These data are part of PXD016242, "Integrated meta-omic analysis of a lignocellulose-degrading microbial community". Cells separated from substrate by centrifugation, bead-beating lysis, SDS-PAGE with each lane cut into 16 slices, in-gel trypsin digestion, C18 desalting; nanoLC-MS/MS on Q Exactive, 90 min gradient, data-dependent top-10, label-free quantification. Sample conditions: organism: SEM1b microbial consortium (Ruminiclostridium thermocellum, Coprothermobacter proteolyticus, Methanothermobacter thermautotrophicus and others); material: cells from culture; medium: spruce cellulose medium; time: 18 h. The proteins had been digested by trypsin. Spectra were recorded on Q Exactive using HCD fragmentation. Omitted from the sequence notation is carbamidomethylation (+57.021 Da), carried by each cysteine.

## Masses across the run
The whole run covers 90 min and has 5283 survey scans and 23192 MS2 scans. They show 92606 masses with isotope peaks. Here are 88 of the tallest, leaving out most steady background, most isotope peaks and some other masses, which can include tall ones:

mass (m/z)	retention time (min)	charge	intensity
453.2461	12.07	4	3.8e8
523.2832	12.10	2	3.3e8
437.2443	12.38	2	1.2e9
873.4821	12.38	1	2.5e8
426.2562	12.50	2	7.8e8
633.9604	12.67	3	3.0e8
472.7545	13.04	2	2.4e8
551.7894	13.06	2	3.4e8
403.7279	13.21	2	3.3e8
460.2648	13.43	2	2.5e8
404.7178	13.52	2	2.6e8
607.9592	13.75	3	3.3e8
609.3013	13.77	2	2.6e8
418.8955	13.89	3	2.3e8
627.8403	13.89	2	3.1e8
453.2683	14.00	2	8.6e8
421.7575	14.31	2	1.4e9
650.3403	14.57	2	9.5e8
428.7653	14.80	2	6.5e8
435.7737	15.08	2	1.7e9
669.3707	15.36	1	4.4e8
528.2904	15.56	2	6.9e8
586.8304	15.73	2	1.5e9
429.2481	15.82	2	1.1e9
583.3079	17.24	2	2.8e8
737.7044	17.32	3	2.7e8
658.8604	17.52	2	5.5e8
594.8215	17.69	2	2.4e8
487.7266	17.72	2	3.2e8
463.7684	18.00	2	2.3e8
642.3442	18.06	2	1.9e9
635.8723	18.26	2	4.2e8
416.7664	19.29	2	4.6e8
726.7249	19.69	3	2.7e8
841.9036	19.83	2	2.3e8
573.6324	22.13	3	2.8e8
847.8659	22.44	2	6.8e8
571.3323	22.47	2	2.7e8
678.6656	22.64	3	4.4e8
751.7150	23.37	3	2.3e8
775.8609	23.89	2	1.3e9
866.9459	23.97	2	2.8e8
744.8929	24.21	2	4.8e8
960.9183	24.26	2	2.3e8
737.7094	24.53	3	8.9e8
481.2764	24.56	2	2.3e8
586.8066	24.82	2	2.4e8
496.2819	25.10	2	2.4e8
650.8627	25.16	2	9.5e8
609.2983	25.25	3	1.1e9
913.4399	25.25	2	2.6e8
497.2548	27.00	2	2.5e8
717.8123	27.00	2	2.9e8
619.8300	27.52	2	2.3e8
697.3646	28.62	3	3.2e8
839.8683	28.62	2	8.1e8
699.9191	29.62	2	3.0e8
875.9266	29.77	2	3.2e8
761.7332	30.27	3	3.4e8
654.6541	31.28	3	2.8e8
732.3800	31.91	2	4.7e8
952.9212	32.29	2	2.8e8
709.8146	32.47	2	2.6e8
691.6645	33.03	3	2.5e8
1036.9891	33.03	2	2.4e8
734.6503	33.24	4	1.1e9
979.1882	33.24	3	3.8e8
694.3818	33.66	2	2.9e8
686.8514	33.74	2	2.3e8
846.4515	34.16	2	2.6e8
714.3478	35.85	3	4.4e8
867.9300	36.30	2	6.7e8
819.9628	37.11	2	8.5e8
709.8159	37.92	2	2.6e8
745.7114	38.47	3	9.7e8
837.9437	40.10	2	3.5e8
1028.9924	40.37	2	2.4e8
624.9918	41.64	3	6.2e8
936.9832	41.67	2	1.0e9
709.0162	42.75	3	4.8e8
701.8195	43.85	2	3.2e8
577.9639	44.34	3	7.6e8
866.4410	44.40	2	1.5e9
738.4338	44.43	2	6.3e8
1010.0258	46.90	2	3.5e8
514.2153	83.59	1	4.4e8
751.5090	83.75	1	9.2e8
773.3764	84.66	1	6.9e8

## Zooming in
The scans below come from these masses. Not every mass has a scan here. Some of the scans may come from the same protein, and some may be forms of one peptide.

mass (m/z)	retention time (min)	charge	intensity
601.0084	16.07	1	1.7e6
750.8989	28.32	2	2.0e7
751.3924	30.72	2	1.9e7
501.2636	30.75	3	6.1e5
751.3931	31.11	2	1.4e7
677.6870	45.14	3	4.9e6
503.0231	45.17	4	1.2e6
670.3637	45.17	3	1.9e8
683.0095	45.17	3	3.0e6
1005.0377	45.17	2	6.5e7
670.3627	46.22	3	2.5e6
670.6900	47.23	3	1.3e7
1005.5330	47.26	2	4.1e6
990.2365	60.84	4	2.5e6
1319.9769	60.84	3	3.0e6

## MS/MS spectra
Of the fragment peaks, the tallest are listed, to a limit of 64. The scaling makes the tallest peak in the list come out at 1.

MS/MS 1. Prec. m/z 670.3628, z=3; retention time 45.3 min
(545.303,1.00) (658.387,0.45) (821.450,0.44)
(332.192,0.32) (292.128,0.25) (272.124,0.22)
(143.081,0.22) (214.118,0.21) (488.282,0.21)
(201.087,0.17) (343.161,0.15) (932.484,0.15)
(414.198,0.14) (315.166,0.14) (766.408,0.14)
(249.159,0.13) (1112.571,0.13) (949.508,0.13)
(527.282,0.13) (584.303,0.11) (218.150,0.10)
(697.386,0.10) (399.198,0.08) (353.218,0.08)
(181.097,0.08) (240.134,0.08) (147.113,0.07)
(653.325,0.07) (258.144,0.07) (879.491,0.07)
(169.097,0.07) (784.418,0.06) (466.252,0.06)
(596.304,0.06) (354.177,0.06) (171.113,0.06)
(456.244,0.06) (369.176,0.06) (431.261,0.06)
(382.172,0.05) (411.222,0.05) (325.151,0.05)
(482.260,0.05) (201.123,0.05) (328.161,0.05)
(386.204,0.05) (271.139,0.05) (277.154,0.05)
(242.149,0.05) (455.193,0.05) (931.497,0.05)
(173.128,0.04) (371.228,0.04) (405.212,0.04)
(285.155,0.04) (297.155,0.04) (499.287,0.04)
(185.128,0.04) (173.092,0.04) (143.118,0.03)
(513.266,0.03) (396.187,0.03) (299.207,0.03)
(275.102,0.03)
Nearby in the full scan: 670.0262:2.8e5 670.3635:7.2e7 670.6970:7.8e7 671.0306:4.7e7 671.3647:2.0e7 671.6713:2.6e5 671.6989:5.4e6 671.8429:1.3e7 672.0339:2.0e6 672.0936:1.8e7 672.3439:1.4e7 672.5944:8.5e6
Candidates, best first:
#1 AAAEALGLSLYQYIGGVNAK (high, 99%)
Protein: Enolase (eno, A3DBQ5, Acetivibrio thermocellus)
Fragment assignments:
(545.303,1.00)(y6) (658.387,0.45)(y7) (821.450,0.44)(y8)
(332.192,0.32)(y3) (292.128,0.25)(internal-YQ) (272.124,0.22)(internal-AAE)
(143.081,0.22)(b2) (214.118,0.21)(b3) (488.282,0.21)(y5)
(201.087,0.17)(internal-AE) (343.161,0.15)(b4) (932.484,0.15)(y9-NH3)
(414.198,0.14)(b5) (315.166,0.14)(y3-NH3) (766.408,0.14)(b9-H2O)
(249.159,0.13)(internal-LY-CO) (1112.571,0.13)(y10) (949.508,0.13)(y9)
(527.282,0.13)(b6) (584.303,0.11)(b7) (218.150,0.10)(y2)
(697.386,0.10)(b8) (399.198,0.08)(?) (353.218,0.08)(?)
(181.097,0.08)(?) (240.134,0.08)(internal-GLS-H2O) (147.113,0.07)(y1)
(653.325,0.07)(?) (258.144,0.07)(internal-GLS) (879.491,0.07)(b10-H2O)
(169.097,0.07)(?) (784.418,0.06)(b9) (466.252,0.06)(?)
(596.304,0.06)(?) (354.177,0.06)(?) (171.113,0.06)(internal-LG)
(456.244,0.06)(?) (369.176,0.06)(?) (431.261,0.06)(y4)
(382.172,0.05)(?) (411.222,0.05)(?) (325.151,0.05)(b4-H2O)
(482.260,0.05)(?) (201.123,0.05)(y2-NH3) (328.161,0.05)(internal-GGVN)
(386.204,0.05)(a5) (271.139,0.05)(internal-GVN) (277.154,0.05)(internal-LY)
(242.149,0.05)(internal-ALG) (455.193,0.05)(internal-YQY) (931.497,0.05)(?)
(173.128,0.04)(?) (371.228,0.04)(internal-LGLS) (405.212,0.04)(internal-LYQ)
(285.155,0.04)(internal-VNA) (297.155,0.04)(?) (499.287,0.04)(a6)
(185.128,0.04)(internal-AL) (173.092,0.04)(internal-AE-CO) (143.118,0.03)(internal-LG-CO)
(513.266,0.03)(?) (396.187,0.03)(b5-H2O) (299.207,0.03)(?)
(275.102,0.03)(?)

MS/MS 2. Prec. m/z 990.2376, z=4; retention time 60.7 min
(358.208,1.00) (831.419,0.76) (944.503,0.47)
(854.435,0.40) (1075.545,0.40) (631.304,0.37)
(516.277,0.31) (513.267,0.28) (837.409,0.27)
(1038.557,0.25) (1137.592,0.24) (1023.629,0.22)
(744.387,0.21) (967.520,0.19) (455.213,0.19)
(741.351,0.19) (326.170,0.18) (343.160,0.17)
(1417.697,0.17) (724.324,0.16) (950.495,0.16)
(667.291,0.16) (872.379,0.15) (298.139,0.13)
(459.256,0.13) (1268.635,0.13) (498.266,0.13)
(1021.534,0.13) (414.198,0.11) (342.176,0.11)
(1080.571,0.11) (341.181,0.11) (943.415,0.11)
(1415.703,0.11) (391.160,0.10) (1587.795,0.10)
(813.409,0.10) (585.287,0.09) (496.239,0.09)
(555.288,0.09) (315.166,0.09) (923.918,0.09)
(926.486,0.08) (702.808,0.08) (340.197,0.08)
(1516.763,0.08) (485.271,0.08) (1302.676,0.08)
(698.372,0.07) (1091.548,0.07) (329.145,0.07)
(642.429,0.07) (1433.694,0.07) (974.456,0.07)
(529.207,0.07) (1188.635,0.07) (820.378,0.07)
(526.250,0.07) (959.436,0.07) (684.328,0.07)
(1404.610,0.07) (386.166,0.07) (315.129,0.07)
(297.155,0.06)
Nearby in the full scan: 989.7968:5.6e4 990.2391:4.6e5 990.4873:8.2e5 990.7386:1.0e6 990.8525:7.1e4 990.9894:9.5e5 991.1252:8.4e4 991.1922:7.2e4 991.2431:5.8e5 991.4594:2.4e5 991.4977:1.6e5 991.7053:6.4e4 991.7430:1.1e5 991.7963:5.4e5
Candidates, best first:
#1 AVENVNNIIAPEVEGM[Oxidation]NVFDQAAVDNLMISLDGTPNK (high, 99%)
Protein: Enolase (eno, A3DBQ5, Acetivibrio thermocellus)
Fragment assignments:
(358.208,1.00)(y3) (831.419,0.76)(y8) (944.503,0.47)(y9)
(854.435,0.40)(b8) (1075.545,0.40)(y10) (631.304,0.37)(y6)
(516.277,0.31)(y5) (513.267,0.28)(b5) (837.409,0.27)(b8-NH3)
(1038.557,0.25)(b10) (1137.592,0.24)(?) (1023.629,0.22)(?)
(744.387,0.21)(y7) (967.520,0.19)(b9) (455.213,0.19)(internal-PEVE)
(741.351,0.19)(b7) (326.170,0.18)(internal-PEV) (343.160,0.17)(internal-VEN)
(1417.697,0.17)(y13) (724.324,0.16)(b7-NH3) (950.495,0.16)(b9-NH3)
(667.291,0.16)(?) (872.379,0.15)(?) (298.139,0.13)(internal-APE)
(459.256,0.13)(y4) (1268.635,0.13)(?) (498.266,0.13)(y5-H2O)
(1021.534,0.13)(b10-NH3) (414.198,0.11)(b4) (342.176,0.11)(internal-NNI)
(1080.571,0.11)(?) (341.181,0.11)(y3-NH3) (943.415,0.11)(?)
(1415.703,0.11)(?) (391.160,0.10)(internal-FDQ) (1587.795,0.10)(y15)
(813.409,0.10)(y8-H2O) (585.287,0.09)(?) (496.239,0.09)(b5-NH3)
(555.288,0.09)(?) (315.166,0.09)(?) (923.918,0.09)(?)
(926.486,0.08)(y9-H2O) (702.808,0.08)(?) (340.197,0.08)(y3-H2O)
(1516.763,0.08)(y14) (485.271,0.08)(a5) (1302.676,0.08)(y12)
(698.372,0.07)(?) (1091.548,0.07)(?) (329.145,0.07)(internal-VDN)
(642.429,0.07)(?) (1433.694,0.07)(?) (974.456,0.07)(?)
(529.207,0.07)(?) (1188.635,0.07)(y11) (820.378,0.07)(?)
(526.250,0.07)(?) (959.436,0.07)(?) (684.328,0.07)(?)
(1404.610,0.07)(?) (386.166,0.07)(internal-DQAA) (315.129,0.07)(internal-DQA)
(297.155,0.06)(?)

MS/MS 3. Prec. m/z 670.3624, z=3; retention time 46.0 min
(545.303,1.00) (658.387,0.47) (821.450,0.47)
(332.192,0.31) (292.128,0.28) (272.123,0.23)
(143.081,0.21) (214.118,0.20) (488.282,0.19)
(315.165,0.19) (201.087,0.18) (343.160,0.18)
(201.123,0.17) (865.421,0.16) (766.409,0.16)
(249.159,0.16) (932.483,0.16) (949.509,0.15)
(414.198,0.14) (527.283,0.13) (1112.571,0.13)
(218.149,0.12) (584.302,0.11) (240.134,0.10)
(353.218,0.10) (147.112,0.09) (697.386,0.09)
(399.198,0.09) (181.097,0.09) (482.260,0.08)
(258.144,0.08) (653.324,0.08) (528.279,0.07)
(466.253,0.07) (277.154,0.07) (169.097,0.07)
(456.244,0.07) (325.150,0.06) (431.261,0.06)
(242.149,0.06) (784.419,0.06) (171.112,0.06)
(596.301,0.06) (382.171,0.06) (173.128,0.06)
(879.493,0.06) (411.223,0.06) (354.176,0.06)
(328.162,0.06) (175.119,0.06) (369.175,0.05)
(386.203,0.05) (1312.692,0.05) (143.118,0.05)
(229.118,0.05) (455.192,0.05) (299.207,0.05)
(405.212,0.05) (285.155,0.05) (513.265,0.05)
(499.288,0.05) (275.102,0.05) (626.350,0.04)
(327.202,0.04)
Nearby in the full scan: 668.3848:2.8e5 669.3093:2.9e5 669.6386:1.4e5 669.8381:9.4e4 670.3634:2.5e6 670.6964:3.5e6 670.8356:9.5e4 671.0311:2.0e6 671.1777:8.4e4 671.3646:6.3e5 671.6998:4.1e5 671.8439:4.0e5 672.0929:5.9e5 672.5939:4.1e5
Same precursor as scan 1. The peaks in common include scan 1's y3, y4, y5, y6, y7, y8, y9 and y10.
Candidates, best first:
#1 AAAEALGLSLYQYIGGVNAK (high, 99%)
Protein: Enolase (eno, A3DBQ5, Acetivibrio thermocellus)
Fragment assignments:
(545.303,1.00)(y6) (658.387,0.47)(y7) (821.450,0.47)(y8)
(332.192,0.31)(y3) (292.128,0.28)(internal-YQ) (272.123,0.23)(internal-AAE)
(143.081,0.21)(b2) (214.118,0.20)(b3) (488.282,0.19)(y5)
(315.165,0.19)(y3-NH3) (201.087,0.18)(internal-AE) (343.160,0.18)(b4)
(201.123,0.17)(y2-NH3) (865.421,0.16)(?) (766.409,0.16)(b9-H2O)
(249.159,0.16)(internal-LY-CO) (932.483,0.16)(y9-NH3) (949.509,0.15)(y9)
(414.198,0.14)(b5) (527.283,0.13)(b6) (1112.571,0.13)(y10)
(218.149,0.12)(y2) (584.302,0.11)(b7) (240.134,0.10)(internal-GLS-H2O)
(353.218,0.10)(?) (147.112,0.09)(y1) (697.386,0.09)(b8)
(399.198,0.09)(?) (181.097,0.09)(?) (482.260,0.08)(?)
(258.144,0.08)(internal-GLS) (653.324,0.08)(?) (528.279,0.07)(y6-NH3)
(466.253,0.07)(?) (277.154,0.07)(internal-LY) (169.097,0.07)(?)
(456.244,0.07)(?) (325.150,0.06)(b4-H2O) (431.261,0.06)(y4)
(242.149,0.06)(internal-ALG) (784.419,0.06)(b9) (171.112,0.06)(internal-LG)
(596.301,0.06)(?) (382.171,0.06)(?) (173.128,0.06)(?)
(879.493,0.06)(b10-H2O) (411.223,0.06)(?) (354.176,0.06)(?)
(328.162,0.06)(internal-GGVN) (175.119,0.06)(?) (369.175,0.05)(?)
(386.203,0.05)(a5) (1312.692,0.05)(y12) (143.118,0.05)(internal-LG-CO)
(229.118,0.05)(?) (455.192,0.05)(internal-YQY) (299.207,0.05)(?)
(405.212,0.05)(internal-LYQ) (285.155,0.05)(internal-VNA) (513.265,0.05)(?)
(499.288,0.05)(a6) (275.102,0.05)(?) (626.350,0.04)(?)
(327.202,0.04)(internal-IGGV)

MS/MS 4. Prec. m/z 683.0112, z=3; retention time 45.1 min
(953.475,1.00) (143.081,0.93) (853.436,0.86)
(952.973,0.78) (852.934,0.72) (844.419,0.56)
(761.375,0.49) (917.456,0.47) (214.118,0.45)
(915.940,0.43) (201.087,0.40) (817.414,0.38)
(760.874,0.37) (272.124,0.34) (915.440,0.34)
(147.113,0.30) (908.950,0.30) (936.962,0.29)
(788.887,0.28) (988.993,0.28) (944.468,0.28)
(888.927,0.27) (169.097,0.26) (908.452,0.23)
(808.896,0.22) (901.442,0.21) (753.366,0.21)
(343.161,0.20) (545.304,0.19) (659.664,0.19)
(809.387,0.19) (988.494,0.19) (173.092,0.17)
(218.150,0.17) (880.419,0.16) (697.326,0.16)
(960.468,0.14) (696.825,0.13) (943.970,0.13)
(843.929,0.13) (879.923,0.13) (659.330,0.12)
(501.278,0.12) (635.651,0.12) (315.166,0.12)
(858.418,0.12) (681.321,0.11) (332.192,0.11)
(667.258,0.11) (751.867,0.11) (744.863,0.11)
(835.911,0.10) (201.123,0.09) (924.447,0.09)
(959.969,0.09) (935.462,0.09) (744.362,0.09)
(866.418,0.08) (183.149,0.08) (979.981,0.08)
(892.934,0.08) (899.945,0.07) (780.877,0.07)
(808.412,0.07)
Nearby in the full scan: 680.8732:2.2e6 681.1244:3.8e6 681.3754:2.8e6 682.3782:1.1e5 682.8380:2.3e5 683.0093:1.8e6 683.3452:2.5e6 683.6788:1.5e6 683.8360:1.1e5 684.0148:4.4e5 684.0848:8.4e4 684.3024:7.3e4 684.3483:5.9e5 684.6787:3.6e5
Candidates, best first: no reliable match

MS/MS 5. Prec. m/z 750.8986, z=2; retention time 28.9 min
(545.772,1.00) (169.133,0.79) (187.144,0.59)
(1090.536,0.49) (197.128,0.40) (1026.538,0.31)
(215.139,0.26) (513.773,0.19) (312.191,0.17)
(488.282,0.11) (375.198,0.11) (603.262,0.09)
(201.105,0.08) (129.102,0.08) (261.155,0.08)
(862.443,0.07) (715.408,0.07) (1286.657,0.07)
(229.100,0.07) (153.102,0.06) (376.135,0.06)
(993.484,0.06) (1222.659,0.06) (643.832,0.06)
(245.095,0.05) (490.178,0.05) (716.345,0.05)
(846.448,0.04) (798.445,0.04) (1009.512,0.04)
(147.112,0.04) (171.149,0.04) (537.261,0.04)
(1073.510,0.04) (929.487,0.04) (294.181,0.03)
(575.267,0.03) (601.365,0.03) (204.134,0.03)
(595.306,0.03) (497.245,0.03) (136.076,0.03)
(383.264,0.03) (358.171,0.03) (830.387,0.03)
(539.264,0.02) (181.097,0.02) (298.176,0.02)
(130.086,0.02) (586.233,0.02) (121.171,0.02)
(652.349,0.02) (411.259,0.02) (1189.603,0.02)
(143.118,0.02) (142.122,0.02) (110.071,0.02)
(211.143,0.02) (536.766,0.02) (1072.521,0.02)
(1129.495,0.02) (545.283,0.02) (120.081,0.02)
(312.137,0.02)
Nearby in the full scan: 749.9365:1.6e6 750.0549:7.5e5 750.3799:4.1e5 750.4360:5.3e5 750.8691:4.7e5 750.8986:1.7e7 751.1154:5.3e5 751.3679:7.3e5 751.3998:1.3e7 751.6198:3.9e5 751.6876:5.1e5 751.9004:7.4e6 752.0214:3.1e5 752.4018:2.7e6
Candidates, best first:
#1 TLPVPMM[Oxidation]NIINGGK (medium, 65%)
#2 TLPVPM[Oxidation]MNIINGGK (very low, 35%)
The peaks do not settle the modification site.
Protein: Enolase (eno, A3DBQ5, Acetivibrio thermocellus)
Fragment assignments, assuming the first:
(545.772,1.00)(y10++) (169.133,0.79)(?) (187.144,0.59)(a2)
(1090.536,0.49)(y10) (197.128,0.40)(b2-H2O) (1026.538,0.31)(y10-CH4SO)
(215.139,0.26)(b2) (513.773,0.19)(y10-CH4SO++) (312.191,0.17)(b3)
(488.282,0.11)(y5) (375.198,0.11)(y4) (603.262,0.09)(internal-PMM[Oxidation]NI)
(201.105,0.08)(internal-PM-CO) (129.102,0.08)(y1-H2O) (261.155,0.08)(y3)
(862.443,0.07)(y8) (715.408,0.07)(y7) (1286.657,0.07)(y12)
(229.100,0.07)(internal-PM) (153.102,0.06)(?) (376.135,0.06)(internal-PMM[Oxidation])
(993.484,0.06)(y9) (1222.659,0.06)(y12-CH4SO) (643.832,0.06)(y12++)
(245.095,0.05)(?) (490.178,0.05)(internal-PMM[Oxidation]N) (716.345,0.05)(internal-PMM[Oxidation]NII)
(846.448,0.04)(?) (798.445,0.04)(y8-CH4SO) (1009.512,0.04)(?)
(147.112,0.04)(y1) (171.149,0.04)(?) (537.261,0.04)(y10-NH3++)
(1073.510,0.04)(y10-NH3) (929.487,0.04)(y9-CH4SO) (294.181,0.03)(b3-H2O)
(575.267,0.03)(?) (601.365,0.03)(y6) (204.134,0.03)(y2)
(595.306,0.03)(y11++) (497.245,0.03)(y9++) (136.076,0.03)(?)
(383.264,0.03)(a4) (358.171,0.03)(y4-NH3) (830.387,0.03)(?)
(539.264,0.02)(?) (181.097,0.02)(?) (298.176,0.02)(?)
(130.086,0.02)(y1-NH3) (586.233,0.02)(?) (121.171,0.02)(?)
(652.349,0.02)(?) (411.259,0.02)(b4) (1189.603,0.02)(y11)
(143.118,0.02)(?) (142.122,0.02)(?) (110.071,0.02)(?)
(211.143,0.02)(internal-LP) (536.766,0.02)(?) (1072.521,0.02)(?)
(1129.495,0.02)(?) (545.283,0.02)(?) (120.081,0.02)(?)
(312.137,0.02)(?)

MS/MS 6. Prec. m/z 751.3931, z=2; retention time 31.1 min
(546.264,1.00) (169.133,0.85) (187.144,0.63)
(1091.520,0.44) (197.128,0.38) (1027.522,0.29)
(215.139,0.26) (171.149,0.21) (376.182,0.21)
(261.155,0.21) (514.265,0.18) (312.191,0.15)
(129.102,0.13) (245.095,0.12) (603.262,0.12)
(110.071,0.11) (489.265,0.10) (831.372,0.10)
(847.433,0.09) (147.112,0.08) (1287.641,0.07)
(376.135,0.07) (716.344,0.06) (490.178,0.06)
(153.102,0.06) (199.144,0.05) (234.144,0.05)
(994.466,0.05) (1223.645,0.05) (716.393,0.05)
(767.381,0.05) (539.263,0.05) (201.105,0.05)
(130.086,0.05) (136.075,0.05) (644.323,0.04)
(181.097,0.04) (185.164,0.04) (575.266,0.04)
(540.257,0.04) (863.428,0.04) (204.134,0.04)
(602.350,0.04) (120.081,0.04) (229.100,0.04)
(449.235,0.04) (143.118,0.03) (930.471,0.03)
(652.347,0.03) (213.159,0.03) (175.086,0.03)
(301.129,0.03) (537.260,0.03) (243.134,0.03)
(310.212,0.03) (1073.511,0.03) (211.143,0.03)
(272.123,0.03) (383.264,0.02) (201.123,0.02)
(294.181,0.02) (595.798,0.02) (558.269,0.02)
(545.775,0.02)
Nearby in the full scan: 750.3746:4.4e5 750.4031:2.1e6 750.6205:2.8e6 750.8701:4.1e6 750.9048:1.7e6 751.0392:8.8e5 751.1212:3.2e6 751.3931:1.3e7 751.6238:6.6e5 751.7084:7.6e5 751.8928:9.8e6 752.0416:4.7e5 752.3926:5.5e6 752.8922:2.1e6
Candidates, best first:
#1 TLPVPM[Oxidation]MNIIN[Deamidated]GGK (low, 60%)
#2 TLPVPMM[Oxidation]NIIN[Deamidated]GGK (very low, 35%)
The peaks do not settle the modification site.
Protein: Enolase (eno, A3DBQ5, Acetivibrio thermocellus)
Fragment assignments, assuming the first:
(546.264,1.00)(y10++) (169.133,0.85)(?) (187.144,0.63)(a2)
(1091.520,0.44)(y10) (197.128,0.38)(b2-H2O) (1027.522,0.29)(y10-CH4SO)
(215.139,0.26)(b2) (171.149,0.21)(?) (376.182,0.21)(y4)
(261.155,0.21)(y3) (514.265,0.18)(y10-CH4SO++) (312.191,0.15)(b3)
(129.102,0.13)(y1-H2O) (245.095,0.12)(internal-PM[Oxidation]) (603.262,0.12)(internal-PM[Oxidation]MNI)
(110.071,0.11)(?) (489.265,0.10)(y5) (831.372,0.10)(?)
(847.433,0.09)(y8) (147.112,0.08)(y1) (1287.641,0.07)(y12)
(376.135,0.07)(internal-PM[Oxidation]M) (716.344,0.06)(internal-PM[Oxidation]MNII) (490.178,0.06)(internal-PM[Oxidation]MN)
(153.102,0.06)(?) (199.144,0.05)(?) (234.144,0.05)(?)
(994.466,0.05)(y9) (1223.645,0.05)(y12-CH4SO) (716.393,0.05)(y7)
(767.381,0.05)(?) (539.263,0.05)(?) (201.105,0.05)(?)
(130.086,0.05)(y1-NH3) (136.075,0.05)(?) (644.323,0.04)(y12++)
(181.097,0.04)(?) (185.164,0.04)(?) (575.266,0.04)(?)
(540.257,0.04)(?) (863.428,0.04)(?) (204.134,0.04)(y2)
(602.350,0.04)(y6) (120.081,0.04)(?) (229.100,0.04)(?)
(449.235,0.04)(?) (143.118,0.03)(?) (930.471,0.03)(y9-CH4SO)
(652.347,0.03)(?) (213.159,0.03)(?) (175.086,0.03)(?)
(301.129,0.03)(?) (537.260,0.03)(?) (243.134,0.03)(?)
(310.212,0.03)(internal-LPV) (1073.511,0.03)(?) (211.143,0.03)(internal-LP)
(272.123,0.03)(?) (383.264,0.02)(?) (201.123,0.02)(?)
(294.181,0.02)(b3-H2O) (595.798,0.02)(y11++) (558.269,0.02)(?)
(545.775,0.02)(?)

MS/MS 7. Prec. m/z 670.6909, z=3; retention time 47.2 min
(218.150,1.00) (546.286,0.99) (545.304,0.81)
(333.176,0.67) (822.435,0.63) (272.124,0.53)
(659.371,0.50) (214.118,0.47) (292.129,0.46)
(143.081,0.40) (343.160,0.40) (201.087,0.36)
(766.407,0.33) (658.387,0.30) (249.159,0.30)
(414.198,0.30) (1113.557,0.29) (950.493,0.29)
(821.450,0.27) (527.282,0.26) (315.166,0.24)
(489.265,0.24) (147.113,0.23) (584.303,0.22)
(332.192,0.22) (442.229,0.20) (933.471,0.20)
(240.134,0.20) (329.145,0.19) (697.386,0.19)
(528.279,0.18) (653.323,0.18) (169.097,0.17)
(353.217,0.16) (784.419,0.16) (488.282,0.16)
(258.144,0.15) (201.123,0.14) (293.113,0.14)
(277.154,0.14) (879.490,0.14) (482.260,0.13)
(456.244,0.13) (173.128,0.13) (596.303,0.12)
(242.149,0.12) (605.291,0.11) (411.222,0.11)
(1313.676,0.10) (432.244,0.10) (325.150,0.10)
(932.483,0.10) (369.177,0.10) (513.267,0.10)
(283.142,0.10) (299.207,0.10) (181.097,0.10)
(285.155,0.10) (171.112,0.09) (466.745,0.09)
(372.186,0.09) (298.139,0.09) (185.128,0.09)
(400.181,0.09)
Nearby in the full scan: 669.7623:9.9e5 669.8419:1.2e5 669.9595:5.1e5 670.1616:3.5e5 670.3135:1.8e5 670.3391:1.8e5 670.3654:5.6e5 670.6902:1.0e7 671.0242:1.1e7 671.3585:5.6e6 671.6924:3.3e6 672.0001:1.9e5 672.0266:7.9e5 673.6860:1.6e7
Against scan 1, this peptide measures about 0.98 Da heavier. Recurring here: scan 1's b4, b5, b6, b7, b8, b9, y1 and y2. Shifted by that mass: scan 1's y3 to 333.176, y4 to 432.244, y5 to 489.265, y6 to 546.286, y7 to 659.371.
Candidates, best first:
#1 AAAEALGLSLYQYIGGVN[Deamidated]AK (fairly high, 95%)
Protein: Enolase (eno, A3DBQ5, Acetivibrio thermocellus)
Fragment assignments:
(218.150,1.00)(y2) (546.286,0.99)(y6) (545.304,0.81)(?)
(333.176,0.67)(y3) (822.435,0.63)(y8) (272.124,0.53)(internal-AAE)
(659.371,0.50)(y7) (214.118,0.47)(b3) (292.129,0.46)(internal-YQ)
(143.081,0.40)(b2) (343.160,0.40)(b4) (201.087,0.36)(internal-AE)
(766.407,0.33)(b9-H2O) (658.387,0.30)(?) (249.159,0.30)(internal-LY-CO)
(414.198,0.30)(b5) (1113.557,0.29)(y10) (950.493,0.29)(y9)
(821.450,0.27)(?) (527.282,0.26)(b6) (315.166,0.24)(y3-H2O)
(489.265,0.24)(y5) (147.113,0.23)(y1) (584.303,0.22)(b7)
(332.192,0.22)(?) (442.229,0.20)(?) (933.471,0.20)(y9-NH3)
(240.134,0.20)(internal-GLS-H2O) (329.145,0.19)(internal-GGVN[Deamidated]) (697.386,0.19)(b8)
(528.279,0.18)(?) (653.323,0.18)(?) (169.097,0.17)(?)
(353.217,0.16)(?) (784.419,0.16)(b9) (488.282,0.16)(?)
(258.144,0.15)(internal-GLS) (201.123,0.14)(y2-NH3) (293.113,0.14)(?)
(277.154,0.14)(internal-LY) (879.490,0.14)(b10-H2O) (482.260,0.13)(?)
(456.244,0.13)(?) (173.128,0.13)(?) (596.303,0.12)(?)
(242.149,0.12)(internal-ALG) (605.291,0.11)(?) (411.222,0.11)(?)
(1313.676,0.10)(y12) (432.244,0.10)(y4) (325.150,0.10)(b4-H2O)
(932.483,0.10)(?) (369.177,0.10)(?) (513.267,0.10)(?)
(283.142,0.10)(?) (299.207,0.10)(?) (181.097,0.10)(?)
(285.155,0.10)(?) (171.112,0.09)(internal-LG) (466.745,0.09)(?)
(372.186,0.09)(?) (298.139,0.09)(?) (185.128,0.09)(internal-AL)
(400.181,0.09)(?)

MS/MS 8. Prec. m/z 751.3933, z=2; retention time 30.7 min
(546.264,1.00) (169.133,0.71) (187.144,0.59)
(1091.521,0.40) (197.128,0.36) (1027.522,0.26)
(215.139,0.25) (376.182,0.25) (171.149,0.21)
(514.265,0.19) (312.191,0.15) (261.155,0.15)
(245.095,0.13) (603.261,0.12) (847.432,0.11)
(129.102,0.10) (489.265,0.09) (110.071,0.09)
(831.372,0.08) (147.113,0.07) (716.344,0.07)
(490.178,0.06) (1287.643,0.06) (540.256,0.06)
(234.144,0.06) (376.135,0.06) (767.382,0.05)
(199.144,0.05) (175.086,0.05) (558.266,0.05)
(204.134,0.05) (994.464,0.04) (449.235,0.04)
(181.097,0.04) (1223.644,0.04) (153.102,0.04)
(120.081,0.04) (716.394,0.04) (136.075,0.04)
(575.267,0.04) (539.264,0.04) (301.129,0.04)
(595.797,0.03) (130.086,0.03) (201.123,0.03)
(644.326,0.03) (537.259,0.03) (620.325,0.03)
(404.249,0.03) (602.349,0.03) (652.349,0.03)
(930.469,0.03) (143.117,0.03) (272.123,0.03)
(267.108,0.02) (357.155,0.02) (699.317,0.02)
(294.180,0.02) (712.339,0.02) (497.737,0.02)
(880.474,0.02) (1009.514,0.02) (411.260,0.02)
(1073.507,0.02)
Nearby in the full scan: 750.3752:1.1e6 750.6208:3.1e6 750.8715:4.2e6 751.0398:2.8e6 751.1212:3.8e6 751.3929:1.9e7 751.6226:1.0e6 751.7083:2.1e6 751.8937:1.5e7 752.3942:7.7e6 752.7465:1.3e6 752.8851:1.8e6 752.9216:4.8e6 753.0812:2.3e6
Candidates, best first:
#1 TLPVPM[Oxidation]MNIIN[Deamidated]GGK (fairly high, 95%)
Protein: Enolase (eno, A3DBQ5, Acetivibrio thermocellus)
Fragment assignments:
(546.264,1.00)(y10++) (169.133,0.71)(?) (187.144,0.59)(a2)
(1091.521,0.40)(y10) (197.128,0.36)(b2-H2O) (1027.522,0.26)(y10-CH4SO)
(215.139,0.25)(b2) (376.182,0.25)(y4) (171.149,0.21)(?)
(514.265,0.19)(y10-CH4SO++) (312.191,0.15)(b3) (261.155,0.15)(y3)
(245.095,0.13)(internal-PM[Oxidation]) (603.261,0.12)(internal-PM[Oxidation]MNI) (847.432,0.11)(y8)
(129.102,0.10)(y1-H2O) (489.265,0.09)(y5) (110.071,0.09)(?)
(831.372,0.08)(?) (147.113,0.07)(y1) (716.344,0.07)(internal-PM[Oxidation]MNII)
(490.178,0.06)(internal-PM[Oxidation]MN) (1287.643,0.06)(y12) (540.256,0.06)(?)
(234.144,0.06)(?) (376.135,0.06)(internal-PM[Oxidation]M) (767.382,0.05)(?)
(199.144,0.05)(?) (175.086,0.05)(?) (558.266,0.05)(?)
(204.134,0.05)(y2) (994.464,0.04)(y9) (449.235,0.04)(?)
(181.097,0.04)(?) (1223.644,0.04)(y12-CH4SO) (153.102,0.04)(?)
(120.081,0.04)(?) (716.394,0.04)(y7) (136.075,0.04)(?)
(575.267,0.04)(?) (539.264,0.04)(?) (301.129,0.04)(?)
(595.797,0.03)(y11++) (130.086,0.03)(y1-NH3) (201.123,0.03)(?)
(644.326,0.03)(y12++) (537.259,0.03)(?) (620.325,0.03)(?)
(404.249,0.03)(?) (602.349,0.03)(y6) (652.349,0.03)(?)
(930.469,0.03)(y9-CH4SO) (143.117,0.03)(?) (272.123,0.03)(?)
(267.108,0.02)(?) (357.155,0.02)(?) (699.317,0.02)(?)
(294.180,0.02)(b3-H2O) (712.339,0.02)(?) (497.737,0.02)(y9++)
(880.474,0.02)(?) (1009.514,0.02)(?) (411.260,0.02)(b4)
(1073.507,0.02)(?)

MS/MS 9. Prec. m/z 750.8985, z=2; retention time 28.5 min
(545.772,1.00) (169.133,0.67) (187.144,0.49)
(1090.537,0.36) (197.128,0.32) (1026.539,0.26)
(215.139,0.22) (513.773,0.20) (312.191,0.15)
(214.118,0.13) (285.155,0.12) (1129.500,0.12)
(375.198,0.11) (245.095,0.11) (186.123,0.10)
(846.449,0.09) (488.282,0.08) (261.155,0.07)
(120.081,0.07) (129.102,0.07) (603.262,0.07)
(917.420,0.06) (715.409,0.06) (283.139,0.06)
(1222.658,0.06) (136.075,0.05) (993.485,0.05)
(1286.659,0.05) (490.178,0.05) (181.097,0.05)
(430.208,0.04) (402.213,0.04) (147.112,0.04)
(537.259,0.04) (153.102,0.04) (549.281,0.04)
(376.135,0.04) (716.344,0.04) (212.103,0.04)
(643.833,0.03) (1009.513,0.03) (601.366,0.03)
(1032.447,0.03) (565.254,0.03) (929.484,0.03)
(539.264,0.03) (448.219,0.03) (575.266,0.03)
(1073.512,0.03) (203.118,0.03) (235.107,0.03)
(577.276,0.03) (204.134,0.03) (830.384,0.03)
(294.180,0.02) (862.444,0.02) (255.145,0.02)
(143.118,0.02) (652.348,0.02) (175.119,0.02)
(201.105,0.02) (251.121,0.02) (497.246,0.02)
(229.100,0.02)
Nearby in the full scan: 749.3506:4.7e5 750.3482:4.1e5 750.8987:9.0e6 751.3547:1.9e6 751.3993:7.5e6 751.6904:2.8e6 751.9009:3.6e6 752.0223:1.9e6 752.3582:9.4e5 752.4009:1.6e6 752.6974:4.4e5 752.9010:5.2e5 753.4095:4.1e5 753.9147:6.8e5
Against scan 8, this peptide measures about 0.99 Da lighter. The peaks in common include that scan's b2, b3, y1, y2 and y3. Moved by the same mass: that scan's y4 to 375.198, y5 to 488.282, y6 to 601.366, y7 to 715.409, y8 to 846.449.
Candidates, best first:
#1 TLPVPM[Oxidation]MNIINGGK (low, 60%)
#2 TLPVPMM[Oxidation]NIINGGK (low, 40%)
The peaks do not settle the modification site.
Protein: Enolase (eno, A3DBQ5, Acetivibrio thermocellus)
Fragment assignments, assuming the first:
(545.772,1.00)(y10++) (169.133,0.67)(?) (187.144,0.49)(a2)
(1090.537,0.36)(y10) (197.128,0.32)(b2-H2O) (1026.539,0.26)(y10-CH4SO)
(215.139,0.22)(b2) (513.773,0.20)(y10-CH4SO++) (312.191,0.15)(b3)
(214.118,0.13)(?) (285.155,0.12)(internal-ING) (1129.500,0.12)(?)
(375.198,0.11)(y4) (245.095,0.11)(internal-PM[Oxidation]) (186.123,0.10)(y2-H2O)
(846.449,0.09)(y8) (488.282,0.08)(y5) (261.155,0.07)(y3)
(120.081,0.07)(?) (129.102,0.07)(y1-H2O) (603.262,0.07)(internal-PM[Oxidation]MNI)
(917.420,0.06)(?) (715.409,0.06)(y7) (283.139,0.06)(?)
(1222.658,0.06)(y12-CH4SO) (136.075,0.05)(?) (993.485,0.05)(y9)
(1286.659,0.05)(y12) (490.178,0.05)(internal-PM[Oxidation]MN) (181.097,0.05)(?)
(430.208,0.04)(?) (402.213,0.04)(?) (147.112,0.04)(y1)
(537.259,0.04)(y10-NH3++) (153.102,0.04)(?) (549.281,0.04)(?)
(376.135,0.04)(internal-PM[Oxidation]M) (716.344,0.04)(internal-PM[Oxidation]MNII) (212.103,0.04)(?)
(643.833,0.03)(y12++) (1009.513,0.03)(?) (601.366,0.03)(y6)
(1032.447,0.03)(?) (565.254,0.03)(?) (929.484,0.03)(y9-CH4SO)
(539.264,0.03)(?) (448.219,0.03)(?) (575.266,0.03)(?)
(1073.512,0.03)(y10-NH3) (203.118,0.03)(?) (235.107,0.03)(?)
(577.276,0.03)(?) (204.134,0.03)(y2) (830.384,0.03)(?)
(294.180,0.02)(b3-H2O) (862.444,0.02)(?) (255.145,0.02)(?)
(143.118,0.02)(?) (652.348,0.02)(?) (175.119,0.02)(?)
(201.105,0.02)(?) (251.121,0.02)(?) (497.246,0.02)(y9++)
(229.100,0.02)(?)

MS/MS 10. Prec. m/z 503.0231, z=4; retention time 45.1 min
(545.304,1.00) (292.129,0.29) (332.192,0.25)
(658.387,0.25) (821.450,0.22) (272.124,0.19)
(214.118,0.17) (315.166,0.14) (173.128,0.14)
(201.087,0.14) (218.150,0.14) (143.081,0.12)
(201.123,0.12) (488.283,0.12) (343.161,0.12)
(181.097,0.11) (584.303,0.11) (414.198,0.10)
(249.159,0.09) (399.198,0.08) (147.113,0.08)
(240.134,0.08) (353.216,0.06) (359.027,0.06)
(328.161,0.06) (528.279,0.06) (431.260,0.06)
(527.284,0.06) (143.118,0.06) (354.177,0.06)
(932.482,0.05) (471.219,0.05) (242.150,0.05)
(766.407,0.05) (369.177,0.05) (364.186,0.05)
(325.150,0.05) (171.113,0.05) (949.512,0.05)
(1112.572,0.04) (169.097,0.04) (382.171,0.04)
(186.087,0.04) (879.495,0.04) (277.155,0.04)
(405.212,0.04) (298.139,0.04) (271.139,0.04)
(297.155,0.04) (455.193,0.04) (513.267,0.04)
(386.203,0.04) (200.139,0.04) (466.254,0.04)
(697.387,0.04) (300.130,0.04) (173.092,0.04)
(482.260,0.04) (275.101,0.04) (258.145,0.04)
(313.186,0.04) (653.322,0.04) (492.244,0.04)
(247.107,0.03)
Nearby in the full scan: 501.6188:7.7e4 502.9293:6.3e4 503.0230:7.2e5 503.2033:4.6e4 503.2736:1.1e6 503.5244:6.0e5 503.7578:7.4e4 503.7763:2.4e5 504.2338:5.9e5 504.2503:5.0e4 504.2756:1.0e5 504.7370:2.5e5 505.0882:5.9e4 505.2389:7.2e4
The same neutral mass as scan 3, at another charge. Recurring here: scan 3's y3, y4, y5, y6, y7, y8, y9 and y10.
Candidates, best first:
#1 AAAEALGLSLYQYIGGVNAK (high, 99%)
Protein: Enolase (eno, A3DBQ5, Acetivibrio thermocellus)
Fragment assignments:
(545.304,1.00)(y6) (292.129,0.29)(internal-YQ) (332.192,0.25)(y3)
(658.387,0.25)(y7) (821.450,0.22)(y8) (272.124,0.19)(internal-AAE)
(214.118,0.17)(b3) (315.166,0.14)(y3-NH3) (173.128,0.14)(?)
(201.087,0.14)(internal-AE) (218.150,0.14)(y2) (143.081,0.12)(b2)
(201.123,0.12)(y2-NH3) (488.283,0.12)(y5) (343.161,0.12)(b4)
(181.097,0.11)(?) (584.303,0.11)(b7) (414.198,0.10)(b5)
(249.159,0.09)(internal-LY-CO) (399.198,0.08)(?) (147.113,0.08)(y1)
(240.134,0.08)(internal-GLS-H2O) (353.216,0.06)(?) (359.027,0.06)(?)
(328.161,0.06)(internal-GGVN) (528.279,0.06)(y6-NH3) (431.260,0.06)(y4)
(527.284,0.06)(b6) (143.118,0.06)(internal-LG-CO) (354.177,0.06)(?)
(932.482,0.05)(y9-NH3) (471.219,0.05)(?) (242.150,0.05)(internal-ALG)
(766.407,0.05)(b9-H2O) (369.177,0.05)(?) (364.186,0.05)(internal-SLY)
(325.150,0.05)(b4-H2O) (171.113,0.05)(internal-LG) (949.512,0.05)(y9)
(1112.572,0.04)(y10) (169.097,0.04)(?) (382.171,0.04)(?)
(186.087,0.04)(internal-NA) (879.495,0.04)(b10-H2O) (277.155,0.04)(internal-LY)
(405.212,0.04)(internal-LYQ) (298.139,0.04)(?) (271.139,0.04)(internal-GVN)
(297.155,0.04)(?) (455.193,0.04)(internal-YQY) (513.267,0.04)(?)
(386.203,0.04)(a5) (200.139,0.04)(y2-H2O) (466.254,0.04)(?)
(697.387,0.04)(b8) (300.130,0.04)(?) (173.092,0.04)(internal-AE-CO)
(482.260,0.04)(?) (275.101,0.04)(?) (258.145,0.04)(internal-GLS)
(313.186,0.04)(?) (653.322,0.04)(?) (492.244,0.04)(internal-SLYQ)
(247.107,0.03)(?)

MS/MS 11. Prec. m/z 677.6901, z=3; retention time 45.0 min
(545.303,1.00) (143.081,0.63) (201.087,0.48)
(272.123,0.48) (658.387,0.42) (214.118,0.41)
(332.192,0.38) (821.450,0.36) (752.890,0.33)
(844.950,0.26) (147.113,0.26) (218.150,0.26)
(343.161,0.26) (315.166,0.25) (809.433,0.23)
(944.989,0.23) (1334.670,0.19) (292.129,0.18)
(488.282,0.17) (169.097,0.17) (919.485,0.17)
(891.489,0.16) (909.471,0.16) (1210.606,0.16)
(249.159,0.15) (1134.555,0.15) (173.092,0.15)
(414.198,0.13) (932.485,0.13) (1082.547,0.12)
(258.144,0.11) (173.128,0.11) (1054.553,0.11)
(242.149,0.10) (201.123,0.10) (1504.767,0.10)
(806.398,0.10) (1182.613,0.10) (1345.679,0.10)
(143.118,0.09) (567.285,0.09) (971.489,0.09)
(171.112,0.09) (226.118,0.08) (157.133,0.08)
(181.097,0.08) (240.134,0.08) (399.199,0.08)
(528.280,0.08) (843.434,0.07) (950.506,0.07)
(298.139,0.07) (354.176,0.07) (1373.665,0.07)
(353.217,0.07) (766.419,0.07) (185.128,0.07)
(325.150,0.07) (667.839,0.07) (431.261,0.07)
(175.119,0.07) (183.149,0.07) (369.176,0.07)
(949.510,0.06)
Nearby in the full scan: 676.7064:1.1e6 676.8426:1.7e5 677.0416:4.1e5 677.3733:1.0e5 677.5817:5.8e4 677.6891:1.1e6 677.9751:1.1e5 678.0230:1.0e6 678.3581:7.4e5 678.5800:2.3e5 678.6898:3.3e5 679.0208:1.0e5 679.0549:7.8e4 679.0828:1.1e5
Candidates, best first: unknown

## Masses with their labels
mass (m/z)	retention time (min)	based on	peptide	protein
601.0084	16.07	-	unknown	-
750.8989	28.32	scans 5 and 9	TLPVPMM[Oxidation]NIINGGK (site uncertain)	eno
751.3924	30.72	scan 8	TLPVPM[Oxidation]MNIIN[Deamidated]GGK	eno
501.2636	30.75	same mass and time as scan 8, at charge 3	TLPVPM[Oxidation]MNIIN[Deamidated]GGK	eno
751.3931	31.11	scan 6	TLPVPM[Oxidation]MNIIN[Deamidated]GGK (site uncertain)	eno
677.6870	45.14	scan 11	unknown	-
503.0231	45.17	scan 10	AAAEALGLSLYQYIGGVNAK	eno
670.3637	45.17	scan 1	AAAEALGLSLYQYIGGVNAK	eno
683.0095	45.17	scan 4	unknown	-
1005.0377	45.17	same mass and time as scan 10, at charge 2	AAAEALGLSLYQYIGGVNAK	eno
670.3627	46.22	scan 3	AAAEALGLSLYQYIGGVNAK	eno
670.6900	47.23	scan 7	AAAEALGLSLYQYIGGVN[Deamidated]AK	eno
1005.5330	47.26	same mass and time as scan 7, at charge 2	AAAEALGLSLYQYIGGVN[Deamidated]AK	eno
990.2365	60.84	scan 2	AVENVNNIIAPEVEGM[Oxidation]NVFDQAAVDNLMISLDGTPNK	eno
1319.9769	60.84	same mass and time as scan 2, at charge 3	AVENVNNIIAPEVEGM[Oxidation]NVFDQAAVDNLMISLDGTPNK	eno

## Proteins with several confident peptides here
- Scans 1, 2, 3, 5, 6, 7, 8, 9 and 10: 3 peptides of Enolase (eno, A3DBQ5, Acetivibrio thermocellus). These scans cover residues 70-106 and 124-157 of its 433 residues.